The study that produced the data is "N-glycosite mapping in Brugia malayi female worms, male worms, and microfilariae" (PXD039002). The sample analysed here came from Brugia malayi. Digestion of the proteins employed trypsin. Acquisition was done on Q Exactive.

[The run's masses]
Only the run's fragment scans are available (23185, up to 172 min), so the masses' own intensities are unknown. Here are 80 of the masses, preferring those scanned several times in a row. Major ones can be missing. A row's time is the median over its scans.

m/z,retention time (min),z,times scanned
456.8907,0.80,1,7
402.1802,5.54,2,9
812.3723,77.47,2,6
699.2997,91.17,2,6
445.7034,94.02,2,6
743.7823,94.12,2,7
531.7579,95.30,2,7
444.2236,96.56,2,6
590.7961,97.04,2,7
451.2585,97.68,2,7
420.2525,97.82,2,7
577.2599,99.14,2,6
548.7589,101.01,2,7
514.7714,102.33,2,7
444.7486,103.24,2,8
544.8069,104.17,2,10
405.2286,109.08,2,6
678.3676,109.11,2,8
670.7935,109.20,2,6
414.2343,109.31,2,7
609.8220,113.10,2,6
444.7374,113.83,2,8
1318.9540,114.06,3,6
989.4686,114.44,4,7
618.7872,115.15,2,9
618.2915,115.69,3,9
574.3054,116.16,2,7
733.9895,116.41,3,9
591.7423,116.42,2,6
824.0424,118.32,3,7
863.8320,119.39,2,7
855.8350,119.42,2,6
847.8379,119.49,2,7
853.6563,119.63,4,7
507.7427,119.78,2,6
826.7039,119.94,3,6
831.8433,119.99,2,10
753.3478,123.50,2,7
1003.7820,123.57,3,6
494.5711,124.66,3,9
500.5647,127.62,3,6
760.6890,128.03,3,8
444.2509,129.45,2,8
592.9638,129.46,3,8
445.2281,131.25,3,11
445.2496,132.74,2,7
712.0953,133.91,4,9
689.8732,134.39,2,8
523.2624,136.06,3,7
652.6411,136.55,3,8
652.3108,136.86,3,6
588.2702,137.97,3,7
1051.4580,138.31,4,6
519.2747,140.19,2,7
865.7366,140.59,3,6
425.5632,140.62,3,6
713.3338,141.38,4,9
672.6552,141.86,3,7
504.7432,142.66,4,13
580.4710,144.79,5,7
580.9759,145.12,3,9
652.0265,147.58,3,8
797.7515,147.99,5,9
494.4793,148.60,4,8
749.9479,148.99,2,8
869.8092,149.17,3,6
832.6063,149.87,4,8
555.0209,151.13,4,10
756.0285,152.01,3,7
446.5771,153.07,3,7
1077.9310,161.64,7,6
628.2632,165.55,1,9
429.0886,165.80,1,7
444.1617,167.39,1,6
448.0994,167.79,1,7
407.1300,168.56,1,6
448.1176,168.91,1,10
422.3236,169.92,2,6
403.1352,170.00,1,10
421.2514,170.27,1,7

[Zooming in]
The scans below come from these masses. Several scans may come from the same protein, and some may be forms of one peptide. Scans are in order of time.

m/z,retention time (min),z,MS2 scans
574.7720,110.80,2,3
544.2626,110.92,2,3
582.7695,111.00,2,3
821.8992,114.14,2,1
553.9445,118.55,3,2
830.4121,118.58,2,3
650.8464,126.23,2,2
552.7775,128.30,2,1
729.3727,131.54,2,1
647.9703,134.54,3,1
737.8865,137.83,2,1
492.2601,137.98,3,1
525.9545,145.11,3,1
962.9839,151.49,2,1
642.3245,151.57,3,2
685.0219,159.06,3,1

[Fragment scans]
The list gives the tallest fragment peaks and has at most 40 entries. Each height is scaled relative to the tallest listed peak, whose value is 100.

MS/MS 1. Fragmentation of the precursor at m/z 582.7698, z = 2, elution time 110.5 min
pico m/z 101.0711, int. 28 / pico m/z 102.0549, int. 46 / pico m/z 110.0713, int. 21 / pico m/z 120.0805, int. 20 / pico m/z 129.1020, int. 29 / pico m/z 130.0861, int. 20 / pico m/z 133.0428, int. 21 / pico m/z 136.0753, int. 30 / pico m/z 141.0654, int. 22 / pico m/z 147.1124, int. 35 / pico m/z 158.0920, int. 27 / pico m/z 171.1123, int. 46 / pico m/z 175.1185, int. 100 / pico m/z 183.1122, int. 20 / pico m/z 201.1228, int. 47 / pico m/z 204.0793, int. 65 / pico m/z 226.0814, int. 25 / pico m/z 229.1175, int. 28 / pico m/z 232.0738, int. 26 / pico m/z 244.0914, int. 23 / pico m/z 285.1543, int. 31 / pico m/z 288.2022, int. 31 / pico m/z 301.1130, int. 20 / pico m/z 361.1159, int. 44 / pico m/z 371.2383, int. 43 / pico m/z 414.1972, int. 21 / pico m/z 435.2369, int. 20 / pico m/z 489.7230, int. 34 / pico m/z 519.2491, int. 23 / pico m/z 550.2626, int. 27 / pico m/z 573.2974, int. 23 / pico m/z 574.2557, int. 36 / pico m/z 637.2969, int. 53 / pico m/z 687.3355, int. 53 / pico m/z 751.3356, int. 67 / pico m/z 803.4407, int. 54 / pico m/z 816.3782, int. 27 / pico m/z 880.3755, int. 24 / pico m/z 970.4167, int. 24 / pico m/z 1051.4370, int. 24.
Peak annotations:
  175.1185 y1 +R
  288.2022 y2 +I
  435.2369 y3 +M[Oxidation]
  550.2626 y4 +D
  637.2969 y5 +S
  751.3356 y6 +N
  880.3755 y7 +E
  1051.4370 y9 +GN
  171.1123 b2 +LG
  285.1543 b3 +N
  414.1972 b4 +E
  158.0920 y1-NH3
  371.2383 y3-CH4SO
  573.2974 y5-CH4SO
  687.3355 y6-CH4SO
  816.3782 y7-CH4SO
  574.2557 p-NH3^2
  301.1130 int(GNE)
  102.0549 E immonium
What it could be:
1. LGNENSDM[Oxidation]IR (prob. 99%)
Protein: Myosin heavy chain B (MHC B), putative (Bm3307, A0A4E9FJB5)

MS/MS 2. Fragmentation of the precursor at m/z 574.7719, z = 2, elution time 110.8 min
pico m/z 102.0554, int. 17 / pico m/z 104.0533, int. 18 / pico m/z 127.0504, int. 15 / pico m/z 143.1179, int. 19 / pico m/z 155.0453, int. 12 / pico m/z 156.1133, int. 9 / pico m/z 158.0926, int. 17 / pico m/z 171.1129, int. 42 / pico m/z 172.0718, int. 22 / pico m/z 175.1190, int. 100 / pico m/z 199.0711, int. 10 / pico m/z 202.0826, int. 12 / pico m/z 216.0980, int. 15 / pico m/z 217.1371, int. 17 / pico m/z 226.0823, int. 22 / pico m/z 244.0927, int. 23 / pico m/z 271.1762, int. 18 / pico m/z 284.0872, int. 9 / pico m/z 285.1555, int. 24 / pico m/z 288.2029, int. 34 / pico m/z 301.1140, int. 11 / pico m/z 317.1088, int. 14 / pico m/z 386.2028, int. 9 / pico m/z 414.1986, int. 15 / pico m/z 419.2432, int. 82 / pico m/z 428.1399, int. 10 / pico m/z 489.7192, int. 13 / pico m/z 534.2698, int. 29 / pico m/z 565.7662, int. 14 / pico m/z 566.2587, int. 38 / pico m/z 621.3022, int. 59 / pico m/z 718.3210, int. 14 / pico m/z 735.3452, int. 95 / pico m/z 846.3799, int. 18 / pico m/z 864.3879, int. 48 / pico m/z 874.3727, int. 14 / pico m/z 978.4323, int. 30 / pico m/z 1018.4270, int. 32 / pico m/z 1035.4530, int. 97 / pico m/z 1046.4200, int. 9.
Relative to scan 1, the neutral mass is about 16.00 Da lighter. Recurring here: that scan's b2, b3, b4, y1 and y2. Shifted by that mass: scan 1's y3 to 419.2432, y4 to 534.2698, y5 to 621.3022, y6 to 735.3452, y7 to 864.3879.
Peak annotations:
  175.1190 y1 +R
  288.2029 y2 +I
  419.2432 y3 +M
  534.2698 y4 +D
  621.3022 y5 +S
  735.3452 y6 +N
  864.3879 y7 +E
  978.4323 y8 +N
  489.7192 y8^2
  1035.4530 y9 +G
  171.1129 b2 +LG
  285.1555 b3 +N
  414.1986 b4 +E
  158.0926 y1-NH3
  271.1762 y2-NH3
  718.3210 y6-NH3
  846.3799 y7-H2O
  1018.4270 y9-NH3
  143.1179 a2
  386.2028 a4
  565.7662 p-H2O^2
  566.2587 p-NH3^2
  172.0718 int(GN)
  202.0826 int(NS)
  216.0980 int(NE-CO)
  226.0823 int(NE-H2O)
  244.0927 int(NE)
  301.1140 int(GNE)
  317.1088 int(NSD)
  102.0554 E immonium
  104.0533 M immonium
What it could be:
1. LGNENSDMIR (prob. 99%)
Protein: Myosin heavy chain B (MHC B), putative (Bm3307, A0A4E9FJB5)

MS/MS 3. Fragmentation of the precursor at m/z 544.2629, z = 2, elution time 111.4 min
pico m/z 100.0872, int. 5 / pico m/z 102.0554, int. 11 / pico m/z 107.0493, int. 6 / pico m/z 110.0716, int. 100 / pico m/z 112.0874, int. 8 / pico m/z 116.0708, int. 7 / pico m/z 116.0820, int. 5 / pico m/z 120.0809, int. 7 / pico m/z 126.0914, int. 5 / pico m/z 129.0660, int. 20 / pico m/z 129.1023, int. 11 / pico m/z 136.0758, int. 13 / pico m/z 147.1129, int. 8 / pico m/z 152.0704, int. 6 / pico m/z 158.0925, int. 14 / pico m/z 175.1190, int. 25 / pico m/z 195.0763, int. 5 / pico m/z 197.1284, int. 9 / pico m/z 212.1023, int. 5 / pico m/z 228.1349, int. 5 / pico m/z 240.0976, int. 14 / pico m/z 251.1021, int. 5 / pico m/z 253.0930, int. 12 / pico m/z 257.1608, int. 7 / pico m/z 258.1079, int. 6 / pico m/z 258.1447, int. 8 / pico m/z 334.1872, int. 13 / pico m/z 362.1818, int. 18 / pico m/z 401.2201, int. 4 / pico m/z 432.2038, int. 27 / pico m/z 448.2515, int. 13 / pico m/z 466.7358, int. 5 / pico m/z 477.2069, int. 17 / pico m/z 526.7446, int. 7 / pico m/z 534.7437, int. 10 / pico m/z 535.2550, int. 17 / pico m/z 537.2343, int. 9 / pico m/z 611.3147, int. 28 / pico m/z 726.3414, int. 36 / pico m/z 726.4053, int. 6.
Peak annotations:
  175.1190 y1 +R
  448.2515 y4 +SSV
  611.3147 y5 +Y
  726.3414 y6 +D
  432.2038 y7^2 +H
  362.1818 b3 +[Gln->pyro-Glu]-QLH
  477.2069 b4 +D
  158.0925 y1-NH3
  257.1608 y2-NH3
  197.1284 a2
  334.1872 a3
  535.2550 p-H2O^2
  251.1021 int(YS)
  253.0930 int(HD)
  110.0716 H immonium
  112.0874 R-NH3 immonium
  136.0758 Y immonium
What it could be:
1. [Gln->pyro-Glu]-QLHDYSSVR (prob. 99%)
Protein: Myosin heavy chain B (MHC B), putative (Bm3307, A0A4E9FJB5)

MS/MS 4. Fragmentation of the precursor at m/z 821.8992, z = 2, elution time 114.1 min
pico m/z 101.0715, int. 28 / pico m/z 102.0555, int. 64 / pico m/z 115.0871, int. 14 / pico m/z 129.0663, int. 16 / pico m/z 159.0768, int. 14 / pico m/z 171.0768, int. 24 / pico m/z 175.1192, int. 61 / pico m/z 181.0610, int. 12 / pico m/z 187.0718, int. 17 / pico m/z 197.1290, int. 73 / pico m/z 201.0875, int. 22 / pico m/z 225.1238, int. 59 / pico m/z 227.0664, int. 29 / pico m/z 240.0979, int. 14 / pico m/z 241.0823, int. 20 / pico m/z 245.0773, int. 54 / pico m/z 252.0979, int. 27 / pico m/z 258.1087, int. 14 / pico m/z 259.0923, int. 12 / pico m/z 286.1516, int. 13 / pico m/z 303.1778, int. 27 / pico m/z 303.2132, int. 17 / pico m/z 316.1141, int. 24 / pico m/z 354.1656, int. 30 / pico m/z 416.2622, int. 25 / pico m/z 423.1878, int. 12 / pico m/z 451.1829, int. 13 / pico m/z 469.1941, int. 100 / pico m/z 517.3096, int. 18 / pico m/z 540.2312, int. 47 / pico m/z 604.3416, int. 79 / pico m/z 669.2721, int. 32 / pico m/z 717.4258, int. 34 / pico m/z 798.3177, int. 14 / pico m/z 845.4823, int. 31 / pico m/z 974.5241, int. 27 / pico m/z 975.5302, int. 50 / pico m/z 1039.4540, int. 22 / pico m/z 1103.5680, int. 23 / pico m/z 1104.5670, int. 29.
Peak annotations:
  175.1192 y1 +R
  303.1778 y2 +Q
  416.2622 y3 +L
  517.3096 y4 +T
  604.3416 y5 +S
  717.4258 y6 +I
  845.4823 y7 +Q
  974.5241 y8 +E
  1103.5680 y9 +E
  225.1238 b2 +[Gln->pyro-Glu]-QL
  354.1656 b3 +E
  469.1941 b4 +D
  540.2312 b5 +A
  669.2721 b6 +E
  798.3177 b7 +E
  1039.4540 b9 +QI
  286.1516 y2-NH3
  451.1829 b4-H2O
  197.1290 a2
  159.0768 int(DA-CO)
  187.0718 int(DA)
  201.0875 int(AE)
  227.0664 int(ED-H2O)
  240.0979 int(EQ-H2O)
  241.0823 int(EE-H2O)
  245.0773 int(ED)
  258.1087 int(EQ)
  259.0923 int(EE)
  316.1141 int(EDA)
  101.0715 Q immonium
  102.0555 E immonium
  1104.5670 y9 isotope
What it could be:
1. [Gln->pyro-Glu]-QLEDAEEQISTLQR (prob. 99%)
Protein: Myosin heavy chain B (MHC B), putative (Bm3307, A0A4E9FJB5)

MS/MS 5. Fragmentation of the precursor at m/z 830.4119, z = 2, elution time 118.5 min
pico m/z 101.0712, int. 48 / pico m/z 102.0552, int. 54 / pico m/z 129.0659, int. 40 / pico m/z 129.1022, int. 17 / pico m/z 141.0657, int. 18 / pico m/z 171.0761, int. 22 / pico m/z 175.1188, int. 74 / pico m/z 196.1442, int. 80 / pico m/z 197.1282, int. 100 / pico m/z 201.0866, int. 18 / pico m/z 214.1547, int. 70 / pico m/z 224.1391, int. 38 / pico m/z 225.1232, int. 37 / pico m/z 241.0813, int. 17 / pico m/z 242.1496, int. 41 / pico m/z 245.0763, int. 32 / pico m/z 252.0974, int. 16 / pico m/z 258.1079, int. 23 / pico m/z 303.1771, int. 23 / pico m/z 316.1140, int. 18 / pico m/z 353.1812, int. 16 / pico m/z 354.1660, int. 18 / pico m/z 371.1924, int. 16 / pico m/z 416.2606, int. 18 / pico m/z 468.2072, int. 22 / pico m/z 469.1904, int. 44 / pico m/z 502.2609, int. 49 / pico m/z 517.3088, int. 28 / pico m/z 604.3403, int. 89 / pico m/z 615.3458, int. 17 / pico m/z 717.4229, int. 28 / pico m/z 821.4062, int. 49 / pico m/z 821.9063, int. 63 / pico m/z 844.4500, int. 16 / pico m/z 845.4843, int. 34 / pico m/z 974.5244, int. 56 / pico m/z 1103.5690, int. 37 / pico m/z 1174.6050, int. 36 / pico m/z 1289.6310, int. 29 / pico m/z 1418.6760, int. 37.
Relative to scan 4, this peptide measures about 17.03 Da heavier. Recurring here: that scan's y2, y3, y4, y5, y6, y7, y8 and y9. Shifted by that mass: scan 4's b2 to 242.1496, b3 to 371.1924.
Peak annotations:
  175.1188 y1 +R
  303.1771 y2 +Q
  416.2606 y3 +L
  517.3088 y4 +T
  604.3403 y5 +S
  717.4229 y6 +I
  845.4843 y7 +Q
  974.5244 y8 +E
  1103.5690 y9 +E
  1174.6050 y10 +A
  1289.6310 y11 +D
  1418.6760 y12 +E
  242.1496 b2 +QL
  371.1924 b3 +E
  224.1391 b2-H2O
  225.1232 b2-NH3
  353.1812 b3-H2O
  354.1660 b3-NH3
  468.2072 b4-H2O
  469.1904 b4-NH3
  101.0712 a1
  214.1547 a2
  821.4062 p-H2O^2
  821.9063 p-NH3^2
  201.0866 int(AE)
  245.0763 int(ED)
  258.1079 int(EQ)
  316.1140 int(EDA)
  102.0552 E immonium
What it could be:
1. QLEDAEEQISTLQR (prob. 99%)
Protein: Myosin heavy chain B (MHC B), putative (Bm3307, A0A4E9FJB5)

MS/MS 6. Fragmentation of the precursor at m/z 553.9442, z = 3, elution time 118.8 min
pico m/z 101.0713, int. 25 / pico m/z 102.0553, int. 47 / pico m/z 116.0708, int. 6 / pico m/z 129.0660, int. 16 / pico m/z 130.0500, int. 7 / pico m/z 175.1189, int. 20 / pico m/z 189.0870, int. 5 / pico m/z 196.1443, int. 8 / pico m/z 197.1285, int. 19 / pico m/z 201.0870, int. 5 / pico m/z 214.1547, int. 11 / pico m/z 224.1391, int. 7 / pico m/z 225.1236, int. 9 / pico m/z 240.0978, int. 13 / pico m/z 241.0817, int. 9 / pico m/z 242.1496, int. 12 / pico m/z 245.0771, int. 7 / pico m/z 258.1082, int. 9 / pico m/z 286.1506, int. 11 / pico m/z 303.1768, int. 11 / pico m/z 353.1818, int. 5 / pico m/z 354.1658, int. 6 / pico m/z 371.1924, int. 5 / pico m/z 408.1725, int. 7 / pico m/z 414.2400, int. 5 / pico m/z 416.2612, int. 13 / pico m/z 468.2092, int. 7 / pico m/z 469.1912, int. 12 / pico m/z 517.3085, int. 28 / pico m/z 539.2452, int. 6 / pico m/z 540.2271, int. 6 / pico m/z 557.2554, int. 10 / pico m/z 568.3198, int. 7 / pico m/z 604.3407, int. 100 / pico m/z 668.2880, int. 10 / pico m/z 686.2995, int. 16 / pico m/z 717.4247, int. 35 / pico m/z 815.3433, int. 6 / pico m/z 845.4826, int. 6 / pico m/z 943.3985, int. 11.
The same neutral mass as scan 5, at another charge and at about the same time. Shared peaks include scan 5's b3, y1, y2, y3, y4, y5, y6 and y7.
Peak annotations:
  175.1189 y1 +R
  303.1768 y2 +Q
  416.2612 y3 +L
  517.3085 y4 +T
  604.3407 y5 +S
  717.4247 y6 +I
  845.4826 y7 +Q
  242.1496 b2 +QL
  371.1924 b3 +E
  557.2554 b5 +DA
  686.2995 b6 +E
  815.3433 b7 +E
  943.3985 b8 +Q
  286.1506 y2-NH3
  414.2400 y7-H2O^2
  224.1391 b2-H2O
  225.1236 b2-NH3
  353.1818 b3-H2O
  354.1658 b3-NH3
  468.2092 b4-H2O
  469.1912 b4-NH3
  539.2452 b5-H2O
  540.2271 b5-NH3
  668.2880 b6-H2O
  101.0713 a1
  214.1547 a2
  189.0870 int(ST)
  201.0870 int(AE)
  240.0978 int(EQ-H2O)
  245.0771 int(ED)
  258.1082 int(EQ)
  102.0553 E immonium
What it could be:
1. QLEDAEEQISTLQR (prob. 99%)
Protein: Myosin heavy chain B (MHC B), putative (Bm3307, A0A4E9FJB5)

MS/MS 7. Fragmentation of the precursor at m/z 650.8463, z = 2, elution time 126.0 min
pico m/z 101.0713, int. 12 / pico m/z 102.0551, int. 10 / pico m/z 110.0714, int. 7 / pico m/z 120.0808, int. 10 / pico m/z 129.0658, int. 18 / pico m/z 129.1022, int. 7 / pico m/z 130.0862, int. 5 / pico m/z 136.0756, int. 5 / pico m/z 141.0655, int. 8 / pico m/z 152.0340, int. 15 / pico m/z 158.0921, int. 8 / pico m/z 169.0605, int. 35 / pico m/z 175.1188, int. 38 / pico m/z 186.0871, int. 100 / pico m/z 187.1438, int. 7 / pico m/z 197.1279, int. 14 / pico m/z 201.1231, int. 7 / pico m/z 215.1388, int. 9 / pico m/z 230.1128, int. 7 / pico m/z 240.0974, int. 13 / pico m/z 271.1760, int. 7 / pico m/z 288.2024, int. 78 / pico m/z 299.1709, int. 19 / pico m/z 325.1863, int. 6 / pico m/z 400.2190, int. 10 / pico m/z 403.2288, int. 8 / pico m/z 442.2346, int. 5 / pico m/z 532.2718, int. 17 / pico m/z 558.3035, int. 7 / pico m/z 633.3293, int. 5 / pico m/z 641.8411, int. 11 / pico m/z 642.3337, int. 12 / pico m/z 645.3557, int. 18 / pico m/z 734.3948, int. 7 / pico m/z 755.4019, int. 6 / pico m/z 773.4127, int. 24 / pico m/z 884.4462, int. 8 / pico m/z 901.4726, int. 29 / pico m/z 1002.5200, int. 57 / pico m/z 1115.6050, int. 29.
Peak annotations:
  175.1188 y1 +R
  288.2024 y2 +I
  403.2288 y3 +D
  532.2718 y4 +E
  645.3557 y5 +I
  773.4127 y6 +Q
  901.4726 y7 +Q
  1002.5200 y8 +T
  1115.6050 y9 +L
  558.3035 y9^2
  186.0871 b2 +GQ
  299.1709 b3 +L
  400.2190 b4 +T
  755.4019 y6-H2O
  884.4462 y7-NH3
  442.2346 y7-H2O^2
  169.0605 b2-NH3
  158.0921 a2
  271.1760 a3
  641.8411 p-H2O^2
  642.3337 p-NH3^2
  187.1438 int(LT-CO)
  197.1279 int(LT-H2O)
  215.1388 int(LT)
  230.1128 int(TQ)
  101.0713 Q immonium
  102.0551 E immonium
What it could be:
1. GQLTQQIEDIR (prob. 99%)
Protein: Myosin heavy chain B (MHC B), putative (Bm3307, A0A4E9FJB5)

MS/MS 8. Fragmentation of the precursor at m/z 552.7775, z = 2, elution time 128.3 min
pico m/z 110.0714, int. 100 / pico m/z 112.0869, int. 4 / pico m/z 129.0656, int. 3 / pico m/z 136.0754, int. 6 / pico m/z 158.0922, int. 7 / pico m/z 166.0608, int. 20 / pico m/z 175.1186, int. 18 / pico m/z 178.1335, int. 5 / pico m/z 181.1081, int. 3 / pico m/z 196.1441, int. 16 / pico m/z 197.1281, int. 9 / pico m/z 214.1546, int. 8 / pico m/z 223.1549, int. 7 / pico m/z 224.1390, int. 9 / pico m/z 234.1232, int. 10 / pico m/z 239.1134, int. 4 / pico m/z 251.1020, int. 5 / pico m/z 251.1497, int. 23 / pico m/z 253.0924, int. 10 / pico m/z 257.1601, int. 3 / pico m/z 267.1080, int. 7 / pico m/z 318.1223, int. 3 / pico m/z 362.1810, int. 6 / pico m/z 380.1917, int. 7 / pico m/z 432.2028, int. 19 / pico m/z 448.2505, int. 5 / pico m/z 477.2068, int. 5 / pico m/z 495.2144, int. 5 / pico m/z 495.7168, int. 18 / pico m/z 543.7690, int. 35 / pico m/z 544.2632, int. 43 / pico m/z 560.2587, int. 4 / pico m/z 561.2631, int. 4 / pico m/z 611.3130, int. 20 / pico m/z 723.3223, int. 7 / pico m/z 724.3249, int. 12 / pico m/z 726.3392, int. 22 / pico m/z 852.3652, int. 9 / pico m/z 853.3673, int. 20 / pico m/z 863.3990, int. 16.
Compared with scan 3, the neutral mass is about 17.03 Da heavier. Recurring here: scan 3's y1, y4, y5, y6 and y7^2.
Peak annotations:
  175.1186 y1 +R
  448.2505 y4 +SSV
  611.3130 y5 +Y
  726.3392 y6 +D
  863.3990 y7 +H
  432.2028 y7^2
  158.0922 y1-NH3
  257.1601 y2-NH3
  224.1390 b2-H2O
  362.1810 b3-NH3
  477.2068 b4-NH3
  214.1546 a2
  543.7690 p-H2O^2
  544.2632 p-NH3^2
  251.1020 int(YS)
  253.0924 int(HD)
  110.0714 H immonium
  112.0869 R-NH3 immonium
  136.0754 Y immonium
What it could be:
1. QLHDYSSVR (prob. 99%)
Protein: Myosin heavy chain B (MHC B), putative (Bm3307, A0A4E9FJB5)
Likely interfering peptide: IHEYGPAC[Carbamidomethyl]R (2+, m/z 551.76): b2 251.1497, b3 380.1917, y5 560.2587, y6 723.3223, y7 852.3652

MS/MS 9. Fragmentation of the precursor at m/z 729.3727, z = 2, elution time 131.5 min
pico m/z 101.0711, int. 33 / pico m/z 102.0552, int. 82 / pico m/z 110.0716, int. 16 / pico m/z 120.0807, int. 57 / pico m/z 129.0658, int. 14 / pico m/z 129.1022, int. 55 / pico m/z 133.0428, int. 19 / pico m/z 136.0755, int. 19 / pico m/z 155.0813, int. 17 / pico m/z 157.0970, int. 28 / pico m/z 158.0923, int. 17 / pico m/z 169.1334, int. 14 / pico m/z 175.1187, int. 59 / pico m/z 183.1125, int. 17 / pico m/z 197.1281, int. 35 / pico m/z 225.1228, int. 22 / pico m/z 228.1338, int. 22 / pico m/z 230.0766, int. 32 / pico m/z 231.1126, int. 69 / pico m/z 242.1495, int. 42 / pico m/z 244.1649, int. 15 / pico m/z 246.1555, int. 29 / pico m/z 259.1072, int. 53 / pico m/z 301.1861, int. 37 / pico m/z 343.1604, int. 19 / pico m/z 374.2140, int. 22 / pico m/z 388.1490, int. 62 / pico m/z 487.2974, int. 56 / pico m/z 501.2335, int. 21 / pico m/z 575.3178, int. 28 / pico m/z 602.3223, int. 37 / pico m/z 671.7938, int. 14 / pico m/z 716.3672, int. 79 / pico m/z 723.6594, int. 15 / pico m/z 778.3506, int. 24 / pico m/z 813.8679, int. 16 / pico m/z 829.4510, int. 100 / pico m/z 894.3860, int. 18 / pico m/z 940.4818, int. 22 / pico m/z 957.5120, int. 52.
Peak annotations:
  175.1187 y1 +R
  246.1555 y2 +A
  374.2140 y3 +Q
  487.2974 y4 +L
  602.3223 y5 +D
  716.3672 y6 +N
  829.4510 y7 +L
  957.5120 y8 +Q
  259.1072 b2 +[Gln->pyro-Glu]-QF
  388.1490 b3 +E
  501.2335 b4 +L
  158.0923 y1-NH3
  940.4818 y8-NH3
  231.1126 a2
  228.1338 int(LN)
  230.0766 int(ND)
  242.1495 int(LQ)
  343.1604 int(LND)
  101.0711 Q immonium
  102.0552 E immonium
  120.0807 F immonium
What it could be:
1. [Gln->pyro-Glu]-QFELQLNDLQAR (prob. 99%)
Protein: Myosin heavy chain B (MHC B), putative (Bm3307, A0A4E9FJB5)

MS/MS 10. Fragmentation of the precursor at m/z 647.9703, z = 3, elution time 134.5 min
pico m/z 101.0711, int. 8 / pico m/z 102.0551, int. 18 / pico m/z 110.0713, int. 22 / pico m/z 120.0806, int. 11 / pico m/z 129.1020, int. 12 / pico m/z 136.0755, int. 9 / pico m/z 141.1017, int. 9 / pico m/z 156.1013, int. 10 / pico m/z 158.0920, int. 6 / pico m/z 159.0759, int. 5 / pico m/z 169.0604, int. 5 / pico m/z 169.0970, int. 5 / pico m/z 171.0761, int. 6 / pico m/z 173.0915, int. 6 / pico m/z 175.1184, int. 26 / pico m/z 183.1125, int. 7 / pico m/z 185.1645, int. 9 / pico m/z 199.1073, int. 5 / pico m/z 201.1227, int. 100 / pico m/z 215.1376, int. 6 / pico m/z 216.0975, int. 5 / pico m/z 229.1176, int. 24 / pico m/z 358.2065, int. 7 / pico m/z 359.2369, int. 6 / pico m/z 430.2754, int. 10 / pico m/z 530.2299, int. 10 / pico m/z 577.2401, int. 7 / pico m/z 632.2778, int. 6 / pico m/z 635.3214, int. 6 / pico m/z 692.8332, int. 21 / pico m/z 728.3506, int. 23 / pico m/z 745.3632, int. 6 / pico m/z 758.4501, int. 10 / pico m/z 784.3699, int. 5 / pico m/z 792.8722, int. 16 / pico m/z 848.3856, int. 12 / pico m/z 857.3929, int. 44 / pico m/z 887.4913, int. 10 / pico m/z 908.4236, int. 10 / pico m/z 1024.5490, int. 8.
Peak annotations:
  175.1184 y1 +R
  359.2369 y3 +AL
  430.2754 y4 +A
  758.4501 y7 +SQL
  887.4913 y8 +E
  1024.5490 y9 +H
  635.3214 y11^2 +MN
  692.8332 y12^2 +N[Deamidated]
  728.3506 y13^2 +A
  792.8722 y14^2 +E
  857.3929 y15^2 +E
  229.1176 b2 +DI
  158.0920 y1-NH3
  848.3856 y15-H2O^2
  201.1227 a2
  216.0975 int(SQ)
  101.0711 Q immonium
  102.0551 E immonium
  110.0713 H immonium
What it could be:
1. DIEEAN[Deamidated]MNHESQLAALR (prob. 90%)
2. DIEEANMN[Deamidated]HESQLAALR (prob. 10%)
Protein: Myosin heavy chain B (MHC B), putative (Bm3307, A0A4E9FJB5)

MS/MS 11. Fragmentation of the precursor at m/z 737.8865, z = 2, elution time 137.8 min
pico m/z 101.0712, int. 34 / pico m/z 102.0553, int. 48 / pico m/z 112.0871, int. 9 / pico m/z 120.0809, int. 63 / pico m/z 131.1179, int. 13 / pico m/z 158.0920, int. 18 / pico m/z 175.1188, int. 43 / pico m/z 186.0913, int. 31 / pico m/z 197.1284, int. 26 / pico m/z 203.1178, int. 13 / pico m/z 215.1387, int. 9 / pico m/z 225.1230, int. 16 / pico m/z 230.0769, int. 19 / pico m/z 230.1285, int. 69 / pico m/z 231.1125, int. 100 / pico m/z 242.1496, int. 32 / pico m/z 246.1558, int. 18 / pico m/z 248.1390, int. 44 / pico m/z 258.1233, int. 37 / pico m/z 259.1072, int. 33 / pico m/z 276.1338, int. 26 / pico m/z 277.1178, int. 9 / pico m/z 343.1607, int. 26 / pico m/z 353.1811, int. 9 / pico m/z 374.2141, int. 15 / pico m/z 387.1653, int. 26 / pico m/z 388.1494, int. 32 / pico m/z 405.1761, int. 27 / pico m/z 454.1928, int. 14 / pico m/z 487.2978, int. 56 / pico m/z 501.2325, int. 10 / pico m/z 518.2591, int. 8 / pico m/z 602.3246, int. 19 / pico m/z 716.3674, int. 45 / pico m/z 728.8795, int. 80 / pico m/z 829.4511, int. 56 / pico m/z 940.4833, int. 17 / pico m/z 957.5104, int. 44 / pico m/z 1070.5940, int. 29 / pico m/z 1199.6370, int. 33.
Compared with scan 9, the neutral mass is about 17.03 Da heavier. Shared peaks include that scan's y1, y2, y3, y4, y5, y6, y7 and y8. Shifted by that mass: scan 9's b2 to 276.1338, b3 to 405.1761, b4 to 518.2591.
Peak annotations:
  175.1188 y1 +R
  246.1558 y2 +A
  374.2141 y3 +Q
  487.2978 y4 +L
  602.3246 y5 +D
  716.3674 y6 +N
  829.4511 y7 +L
  957.5104 y8 +Q
  1070.5940 y9 +L
  1199.6370 y10 +E
  276.1338 b2 +QF
  405.1761 b3 +E
  518.2591 b4 +L
  158.0920 y1-NH3
  940.4833 y8-NH3
  258.1233 b2-H2O
  259.1072 b2-NH3
  387.1653 b3-H2O
  388.1494 b3-NH3
  501.2325 b4-NH3
  101.0712 a1
  248.1390 a2
  728.8795 p-H2O^2
  230.0769 int(ND)
  242.1496 int(LQ)
  277.1178 int(FE)
  343.1607 int(LND)
  102.0553 E immonium
  112.0871 R-NH3 immonium
  120.0809 F immonium
What it could be:
1. QFELQLNDLQAR (prob. 99%)
Protein: Myosin heavy chain B (MHC B), putative (Bm3307, A0A4E9FJB5)

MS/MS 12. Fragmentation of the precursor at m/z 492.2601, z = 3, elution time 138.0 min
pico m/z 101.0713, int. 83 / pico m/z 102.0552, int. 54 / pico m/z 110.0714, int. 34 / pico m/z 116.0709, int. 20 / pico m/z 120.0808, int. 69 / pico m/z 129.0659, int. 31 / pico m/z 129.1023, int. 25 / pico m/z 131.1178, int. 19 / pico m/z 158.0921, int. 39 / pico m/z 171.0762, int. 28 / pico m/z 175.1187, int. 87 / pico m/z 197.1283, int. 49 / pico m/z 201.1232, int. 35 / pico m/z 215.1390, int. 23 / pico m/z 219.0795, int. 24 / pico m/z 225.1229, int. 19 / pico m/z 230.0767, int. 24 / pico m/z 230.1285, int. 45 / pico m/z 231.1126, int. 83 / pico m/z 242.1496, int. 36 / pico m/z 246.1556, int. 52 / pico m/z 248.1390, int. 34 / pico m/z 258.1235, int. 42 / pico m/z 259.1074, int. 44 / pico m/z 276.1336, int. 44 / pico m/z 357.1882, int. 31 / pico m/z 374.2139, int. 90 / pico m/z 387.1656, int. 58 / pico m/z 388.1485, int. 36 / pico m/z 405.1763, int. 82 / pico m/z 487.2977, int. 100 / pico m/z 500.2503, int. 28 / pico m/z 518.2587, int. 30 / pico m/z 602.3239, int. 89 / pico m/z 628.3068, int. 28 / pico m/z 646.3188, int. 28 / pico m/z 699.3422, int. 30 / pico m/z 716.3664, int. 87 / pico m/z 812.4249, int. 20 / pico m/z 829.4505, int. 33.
The same neutral mass as scan 11, at another charge and at about the same time. Recurring here: that scan's b4, y1, y2, y3, y4, y5, y6 and y7.
Peak annotations:
  175.1187 y1 +R
  246.1556 y2 +A
  374.2139 y3 +Q
  487.2977 y4 +L
  602.3239 y5 +D
  716.3664 y6 +N
  829.4505 y7 +L
  276.1336 b2 +QF
  405.1763 b3 +E
  518.2587 b4 +L
  646.3188 b5 +Q
  158.0921 y1-NH3
  357.1882 y3-NH3
  699.3422 y6-NH3
  812.4249 y7-NH3
  258.1235 b2-H2O
  259.1074 b2-NH3
  387.1656 b3-H2O
  388.1485 b3-NH3
  500.2503 b4-H2O
  628.3068 b5-H2O
  101.0713 a1
  248.1390 a2
  230.0767 int(ND)
  242.1496 int(LQ)
  102.0552 E immonium
  120.0808 F immonium
What it could be:
1. QFELQLNDLQAR (prob. 99%)
Protein: Myosin heavy chain B (MHC B), putative (Bm3307, A0A4E9FJB5)

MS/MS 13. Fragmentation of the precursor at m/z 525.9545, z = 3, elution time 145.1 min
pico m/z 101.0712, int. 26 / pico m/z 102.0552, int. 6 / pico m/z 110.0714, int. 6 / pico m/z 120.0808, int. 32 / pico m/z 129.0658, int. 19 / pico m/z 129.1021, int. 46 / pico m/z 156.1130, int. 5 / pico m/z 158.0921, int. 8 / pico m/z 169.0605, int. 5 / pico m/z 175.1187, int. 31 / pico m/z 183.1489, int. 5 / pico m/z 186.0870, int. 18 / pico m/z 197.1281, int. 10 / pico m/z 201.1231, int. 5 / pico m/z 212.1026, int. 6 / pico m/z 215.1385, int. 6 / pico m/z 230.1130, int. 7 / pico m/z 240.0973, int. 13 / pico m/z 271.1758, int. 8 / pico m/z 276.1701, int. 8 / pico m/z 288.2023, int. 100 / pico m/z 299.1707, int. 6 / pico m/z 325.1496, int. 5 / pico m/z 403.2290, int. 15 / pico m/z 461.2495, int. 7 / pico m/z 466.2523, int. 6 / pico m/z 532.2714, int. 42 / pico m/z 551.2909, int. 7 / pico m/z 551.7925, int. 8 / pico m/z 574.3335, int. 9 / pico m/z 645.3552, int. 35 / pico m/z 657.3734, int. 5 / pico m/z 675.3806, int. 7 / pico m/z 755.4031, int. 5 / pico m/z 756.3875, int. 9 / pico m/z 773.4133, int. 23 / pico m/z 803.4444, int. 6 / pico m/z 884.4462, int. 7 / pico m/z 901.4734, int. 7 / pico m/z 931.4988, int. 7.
Relative to scan 7, the neutral mass is about 275.16 Da heavier. The peaks in common include that scan's y1, y2, y3, y4, y5, y6 and y7. Moved by the same mass: scan 7's b2 to 461.2495 (b4 here), b3 to 574.3335 (b5 here), b4 to 675.3806 (b6 here).
Peak annotations:
  175.1187 y1 +R
  288.2023 y2 +I
  403.2290 y3 +D
  532.2714 y4 +E
  645.3552 y5 +I
  773.4133 y6 +Q
  901.4734 y7 +Q
  276.1701 b2 +FK
  461.2495 b4 +GQ
  574.3335 b5 +L
  675.3806 b6 +T
  803.4444 b7 +Q
  931.4988 b8 +Q
  466.2523 b8^2
  158.0921 y1-NH3
  271.1758 y2-NH3
  755.4031 y6-H2O
  756.3875 y6-NH3
  884.4462 y7-NH3
  657.3734 b6-H2O
  186.0870 int(GQ)
  197.1281 int(LT-H2O)
  212.1026 int(TQ-H2O)
  215.1385 int(LT)
  230.1130 int(TQ)
  299.1707 int(GQL)
  101.0712 Q immonium
  102.0552 E immonium
  120.0808 F immonium
What it could be:
1. FKGQLTQQIEDIR (prob. 98%)
Protein: Myosin heavy chain B (MHC B), putative (Bm3307, A0A4E9FJB5)

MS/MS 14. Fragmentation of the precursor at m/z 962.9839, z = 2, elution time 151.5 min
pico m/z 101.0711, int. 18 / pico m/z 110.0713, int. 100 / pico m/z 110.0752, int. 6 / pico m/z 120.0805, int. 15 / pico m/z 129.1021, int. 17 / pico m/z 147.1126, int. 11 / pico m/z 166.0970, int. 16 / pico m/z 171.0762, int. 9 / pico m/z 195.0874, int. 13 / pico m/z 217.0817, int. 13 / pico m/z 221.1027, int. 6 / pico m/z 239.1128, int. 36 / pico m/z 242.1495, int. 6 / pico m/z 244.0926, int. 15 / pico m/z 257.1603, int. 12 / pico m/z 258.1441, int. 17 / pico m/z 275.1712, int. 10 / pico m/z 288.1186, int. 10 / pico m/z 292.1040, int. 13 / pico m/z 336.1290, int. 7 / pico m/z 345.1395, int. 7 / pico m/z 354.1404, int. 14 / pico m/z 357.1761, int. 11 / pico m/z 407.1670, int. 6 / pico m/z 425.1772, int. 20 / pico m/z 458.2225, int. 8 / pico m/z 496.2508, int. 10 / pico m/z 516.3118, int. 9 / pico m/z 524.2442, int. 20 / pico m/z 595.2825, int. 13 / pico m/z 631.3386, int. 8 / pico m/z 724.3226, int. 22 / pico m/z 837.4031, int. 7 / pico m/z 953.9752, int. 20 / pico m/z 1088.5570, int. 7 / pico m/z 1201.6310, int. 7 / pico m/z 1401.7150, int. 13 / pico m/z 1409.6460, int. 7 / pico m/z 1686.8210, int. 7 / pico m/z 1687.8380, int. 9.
Peak annotations:
  147.1126 y1 +K
  275.1712 y2 +Q
  516.3118 y4 +QI
  631.3386 y5 +D
  1088.5570 y9
  1201.6310 y10 +L
  1401.7150 y12 +AE
  1686.8210 y15 +DAV
  239.1128 b2 +HT
  354.1404 b3 +D
  425.1772 b4 +A
  524.2442 b5 +V
  595.2825 b6 +A
  724.3226 b7 +E
  837.4031 b8 +L
  1409.6460 b13
  129.1021 y1-H2O
  257.1603 y2-H2O
  258.1441 y2-NH3
  221.1027 b2-H2O
  336.1290 b3-H2O
  407.1670 b4-H2O
  496.2508 a5
  953.9752 p-H2O^2
  217.0817 int(TD)
  242.1495 int(QL)
  244.0926 int(DQ)
  288.1186 int(TDA)
  345.1395 int(TDQ)
  357.1761 int(DQL)
  458.2225 int(LTDQ)
  101.0711 Q immonium
  110.0713 H immonium
  1687.8380 y15 isotope
What it could be:
1. HTDAVAELTDQLDQIQK (prob. 99%)
Protein: Myosin heavy chain B (MHC B), putative (Bm3307, A0A4E9FJB5)

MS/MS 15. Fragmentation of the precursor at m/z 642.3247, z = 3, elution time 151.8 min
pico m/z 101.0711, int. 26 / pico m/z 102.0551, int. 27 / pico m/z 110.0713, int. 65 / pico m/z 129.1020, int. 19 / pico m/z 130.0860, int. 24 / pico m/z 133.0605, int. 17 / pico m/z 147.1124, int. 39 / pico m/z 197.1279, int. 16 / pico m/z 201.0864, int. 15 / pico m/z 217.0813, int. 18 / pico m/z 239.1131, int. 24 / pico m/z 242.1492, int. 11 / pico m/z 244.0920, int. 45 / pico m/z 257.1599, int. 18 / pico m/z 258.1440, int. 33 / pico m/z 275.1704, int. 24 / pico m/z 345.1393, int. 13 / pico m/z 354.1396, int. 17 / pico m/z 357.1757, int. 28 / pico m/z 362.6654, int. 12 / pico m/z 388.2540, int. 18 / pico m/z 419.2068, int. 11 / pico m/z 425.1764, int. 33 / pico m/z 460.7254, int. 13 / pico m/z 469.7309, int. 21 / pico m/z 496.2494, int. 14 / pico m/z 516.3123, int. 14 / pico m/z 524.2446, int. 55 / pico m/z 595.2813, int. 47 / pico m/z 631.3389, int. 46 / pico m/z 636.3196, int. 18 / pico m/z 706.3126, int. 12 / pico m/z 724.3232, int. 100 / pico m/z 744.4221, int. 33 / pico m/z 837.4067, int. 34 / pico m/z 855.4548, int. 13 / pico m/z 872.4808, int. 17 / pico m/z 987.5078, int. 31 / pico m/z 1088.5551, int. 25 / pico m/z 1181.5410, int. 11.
Same neutral mass as scan 14, at another charge and at about the same time. Recurring here: scan 14's b6, b7, b8, y1, y2, y4, y5 and y9.
Peak annotations:
  147.1124 y1 +K
  275.1704 y2 +Q
  388.2540 y3 +I
  516.3123 y4 +Q
  631.3389 y5 +D
  744.4221 y6 +L
  872.4808 y7 +Q
  987.5078 y8 +D
  1088.5551 y9 +T
  239.1131 b2 +HT
  354.1396 b3 +D
  425.1764 b4 +A
  524.2446 b5 +V
  595.2813 b6 +A
  724.3232 b7 +E
  362.6654 b7^2
  837.4067 b8 +L
  419.2068 b8^2
  469.7309 b9^2 +T
  1181.5410 b11 +DQ
  129.1020 y1-H2O
  130.0860 y1-NH3
  257.1599 y2-H2O
  258.1440 y2-NH3
  855.4548 y7-NH3
  706.3126 b7-H2O
  460.7254 b9-H2O^2
  496.2494 a5
  636.3196 p-H2O^3
  201.0864 int(AE)
  217.0813 int(TD)
  242.1492 int(QL)
  244.0920 int(DQ)
  345.1393 int(TDQ)
  357.1757 int(DQL)
  101.0711 Q immonium
  102.0551 E immonium
  110.0713 H immonium
What it could be:
1. HTDAVAELTDQLDQIQK (prob. 99%)
Protein: Myosin heavy chain B (MHC B), putative (Bm3307, A0A4E9FJB5)

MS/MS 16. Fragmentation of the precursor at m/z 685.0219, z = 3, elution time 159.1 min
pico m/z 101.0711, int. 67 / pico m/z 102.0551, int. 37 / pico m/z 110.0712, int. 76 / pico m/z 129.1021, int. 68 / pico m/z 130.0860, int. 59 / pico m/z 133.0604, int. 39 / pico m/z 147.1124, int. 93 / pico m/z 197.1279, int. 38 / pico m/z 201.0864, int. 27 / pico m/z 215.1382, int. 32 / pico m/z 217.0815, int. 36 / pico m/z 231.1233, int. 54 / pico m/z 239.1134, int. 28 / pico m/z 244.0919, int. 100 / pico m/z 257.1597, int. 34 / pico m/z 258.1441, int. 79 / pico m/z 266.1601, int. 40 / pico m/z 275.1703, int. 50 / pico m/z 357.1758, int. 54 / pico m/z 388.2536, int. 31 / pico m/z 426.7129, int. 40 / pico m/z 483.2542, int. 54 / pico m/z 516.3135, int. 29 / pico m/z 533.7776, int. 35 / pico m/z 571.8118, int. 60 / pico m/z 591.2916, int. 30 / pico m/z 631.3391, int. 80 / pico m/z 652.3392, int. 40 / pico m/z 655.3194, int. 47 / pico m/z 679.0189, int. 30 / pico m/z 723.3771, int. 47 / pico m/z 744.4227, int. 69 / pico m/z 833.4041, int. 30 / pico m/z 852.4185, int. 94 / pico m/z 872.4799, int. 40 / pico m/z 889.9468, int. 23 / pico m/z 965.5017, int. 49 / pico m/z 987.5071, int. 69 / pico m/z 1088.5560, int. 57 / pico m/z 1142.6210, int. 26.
Against scan 14, this peptide measures about 128.09 Da heavier. Recurring here: scan 14's y1, y2, y4, y5 and y9. Shifted by that mass: scan 14's b5 to 652.3392 (b6 here), b6 to 723.3771 (b7 here), b7 to 852.4185 (b8 here), b8 to 965.5017 (b9 here).
Peak annotations:
  147.1124 y1 +K
  275.1703 y2 +Q
  388.2536 y3 +I
  516.3135 y4 +Q
  631.3391 y5 +D
  744.4227 y6 +L
  872.4799 y7 +Q
  987.5071 y8 +D
  1088.5560 y9 +T
  266.1601 b2 +KH
  652.3392 b6
  723.3771 b7 +A
  852.4185 b8 +E
  426.7129 b8^2
  965.5017 b9 +L
  483.2542 b9^2
  533.7776 b10^2 +T
  591.2916 b11^2 +D
  655.3194 b12^2 +Q
  833.4041 b15^2 +LDQ
  889.9468 b16^2 +I
  129.1021 y1-H2O
  130.0860 y1-NH3
  257.1597 y2-H2O
  258.1441 y2-NH3
  679.0189 p-H2O^3
  197.1279 int(LT-H2O)
  201.0864 int(AE)
  215.1382 int(LT)
  217.0815 int(TD)
  239.1134 int(HT)
  244.0919 int(DQ)
  357.1758 int(DQL)
  101.0711 Q immonium
  102.0551 E immonium
  110.0712 H immonium
What it could be:
1. KHTDAVAELTDQLDQIQK (prob. 99%)
Protein: Myosin heavy chain B (MHC B), putative (Bm3307, A0A4E9FJB5)

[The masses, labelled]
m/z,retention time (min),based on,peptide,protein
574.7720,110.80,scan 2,LGNENSDMIR,"Myosin heavy chain B (MHC B), putative (A0A4E9FJB5)"
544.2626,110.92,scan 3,[Gln->pyro-Glu]-QLHDYSSVR,"Myosin heavy chain B (MHC B), putative (A0A4E9FJB5)"
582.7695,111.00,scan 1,LGNENSDM[Oxidation]IR,"Myosin heavy chain B (MHC B), putative (A0A4E9FJB5)"
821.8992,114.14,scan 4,[Gln->pyro-Glu]-QLEDAEEQISTLQR,"Myosin heavy chain B (MHC B), putative (A0A4E9FJB5)"
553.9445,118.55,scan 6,QLEDAEEQISTLQR,"Myosin heavy chain B (MHC B), putative (A0A4E9FJB5)"
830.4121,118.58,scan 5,QLEDAEEQISTLQR,"Myosin heavy chain B (MHC B), putative (A0A4E9FJB5)"
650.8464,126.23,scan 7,GQLTQQIEDIR,"Myosin heavy chain B (MHC B), putative (A0A4E9FJB5)"
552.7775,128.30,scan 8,QLHDYSSVR,"Myosin heavy chain B (MHC B), putative (A0A4E9FJB5)"
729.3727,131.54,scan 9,[Gln->pyro-Glu]-QFELQLNDLQAR,"Myosin heavy chain B (MHC B), putative (A0A4E9FJB5)"
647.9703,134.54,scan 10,DIEEAN[Deamidated]MNHESQLAALR (site uncertain),"Myosin heavy chain B (MHC B), putative (A0A4E9FJB5)"
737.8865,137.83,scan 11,QFELQLNDLQAR,"Myosin heavy chain B (MHC B), putative (A0A4E9FJB5)"
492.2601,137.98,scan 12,QFELQLNDLQAR,"Myosin heavy chain B (MHC B), putative (A0A4E9FJB5)"
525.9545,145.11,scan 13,FKGQLTQQIEDIR,"Myosin heavy chain B (MHC B), putative (A0A4E9FJB5)"
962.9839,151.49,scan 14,HTDAVAELTDQLDQIQK,"Myosin heavy chain B (MHC B), putative (A0A4E9FJB5)"
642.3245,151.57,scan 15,HTDAVAELTDQLDQIQK,"Myosin heavy chain B (MHC B), putative (A0A4E9FJB5)"
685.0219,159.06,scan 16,KHTDAVAELTDQLDQIQK,"Myosin heavy chain B (MHC B), putative (A0A4E9FJB5)"

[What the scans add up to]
- Scans 1, 2, 3, 4, 5, 6, 7, 8, 9, 10, 11, 12, 13, 14, 15 and 16: 9 peptides of Myosin heavy chain B (MHC B), putative (Bm3307, A0A4E9FJB5). These scans cover residues 1191-1207, 1209-1226, 1265-1276, 1283-1291 and 1294-1330 of its 1970 residues.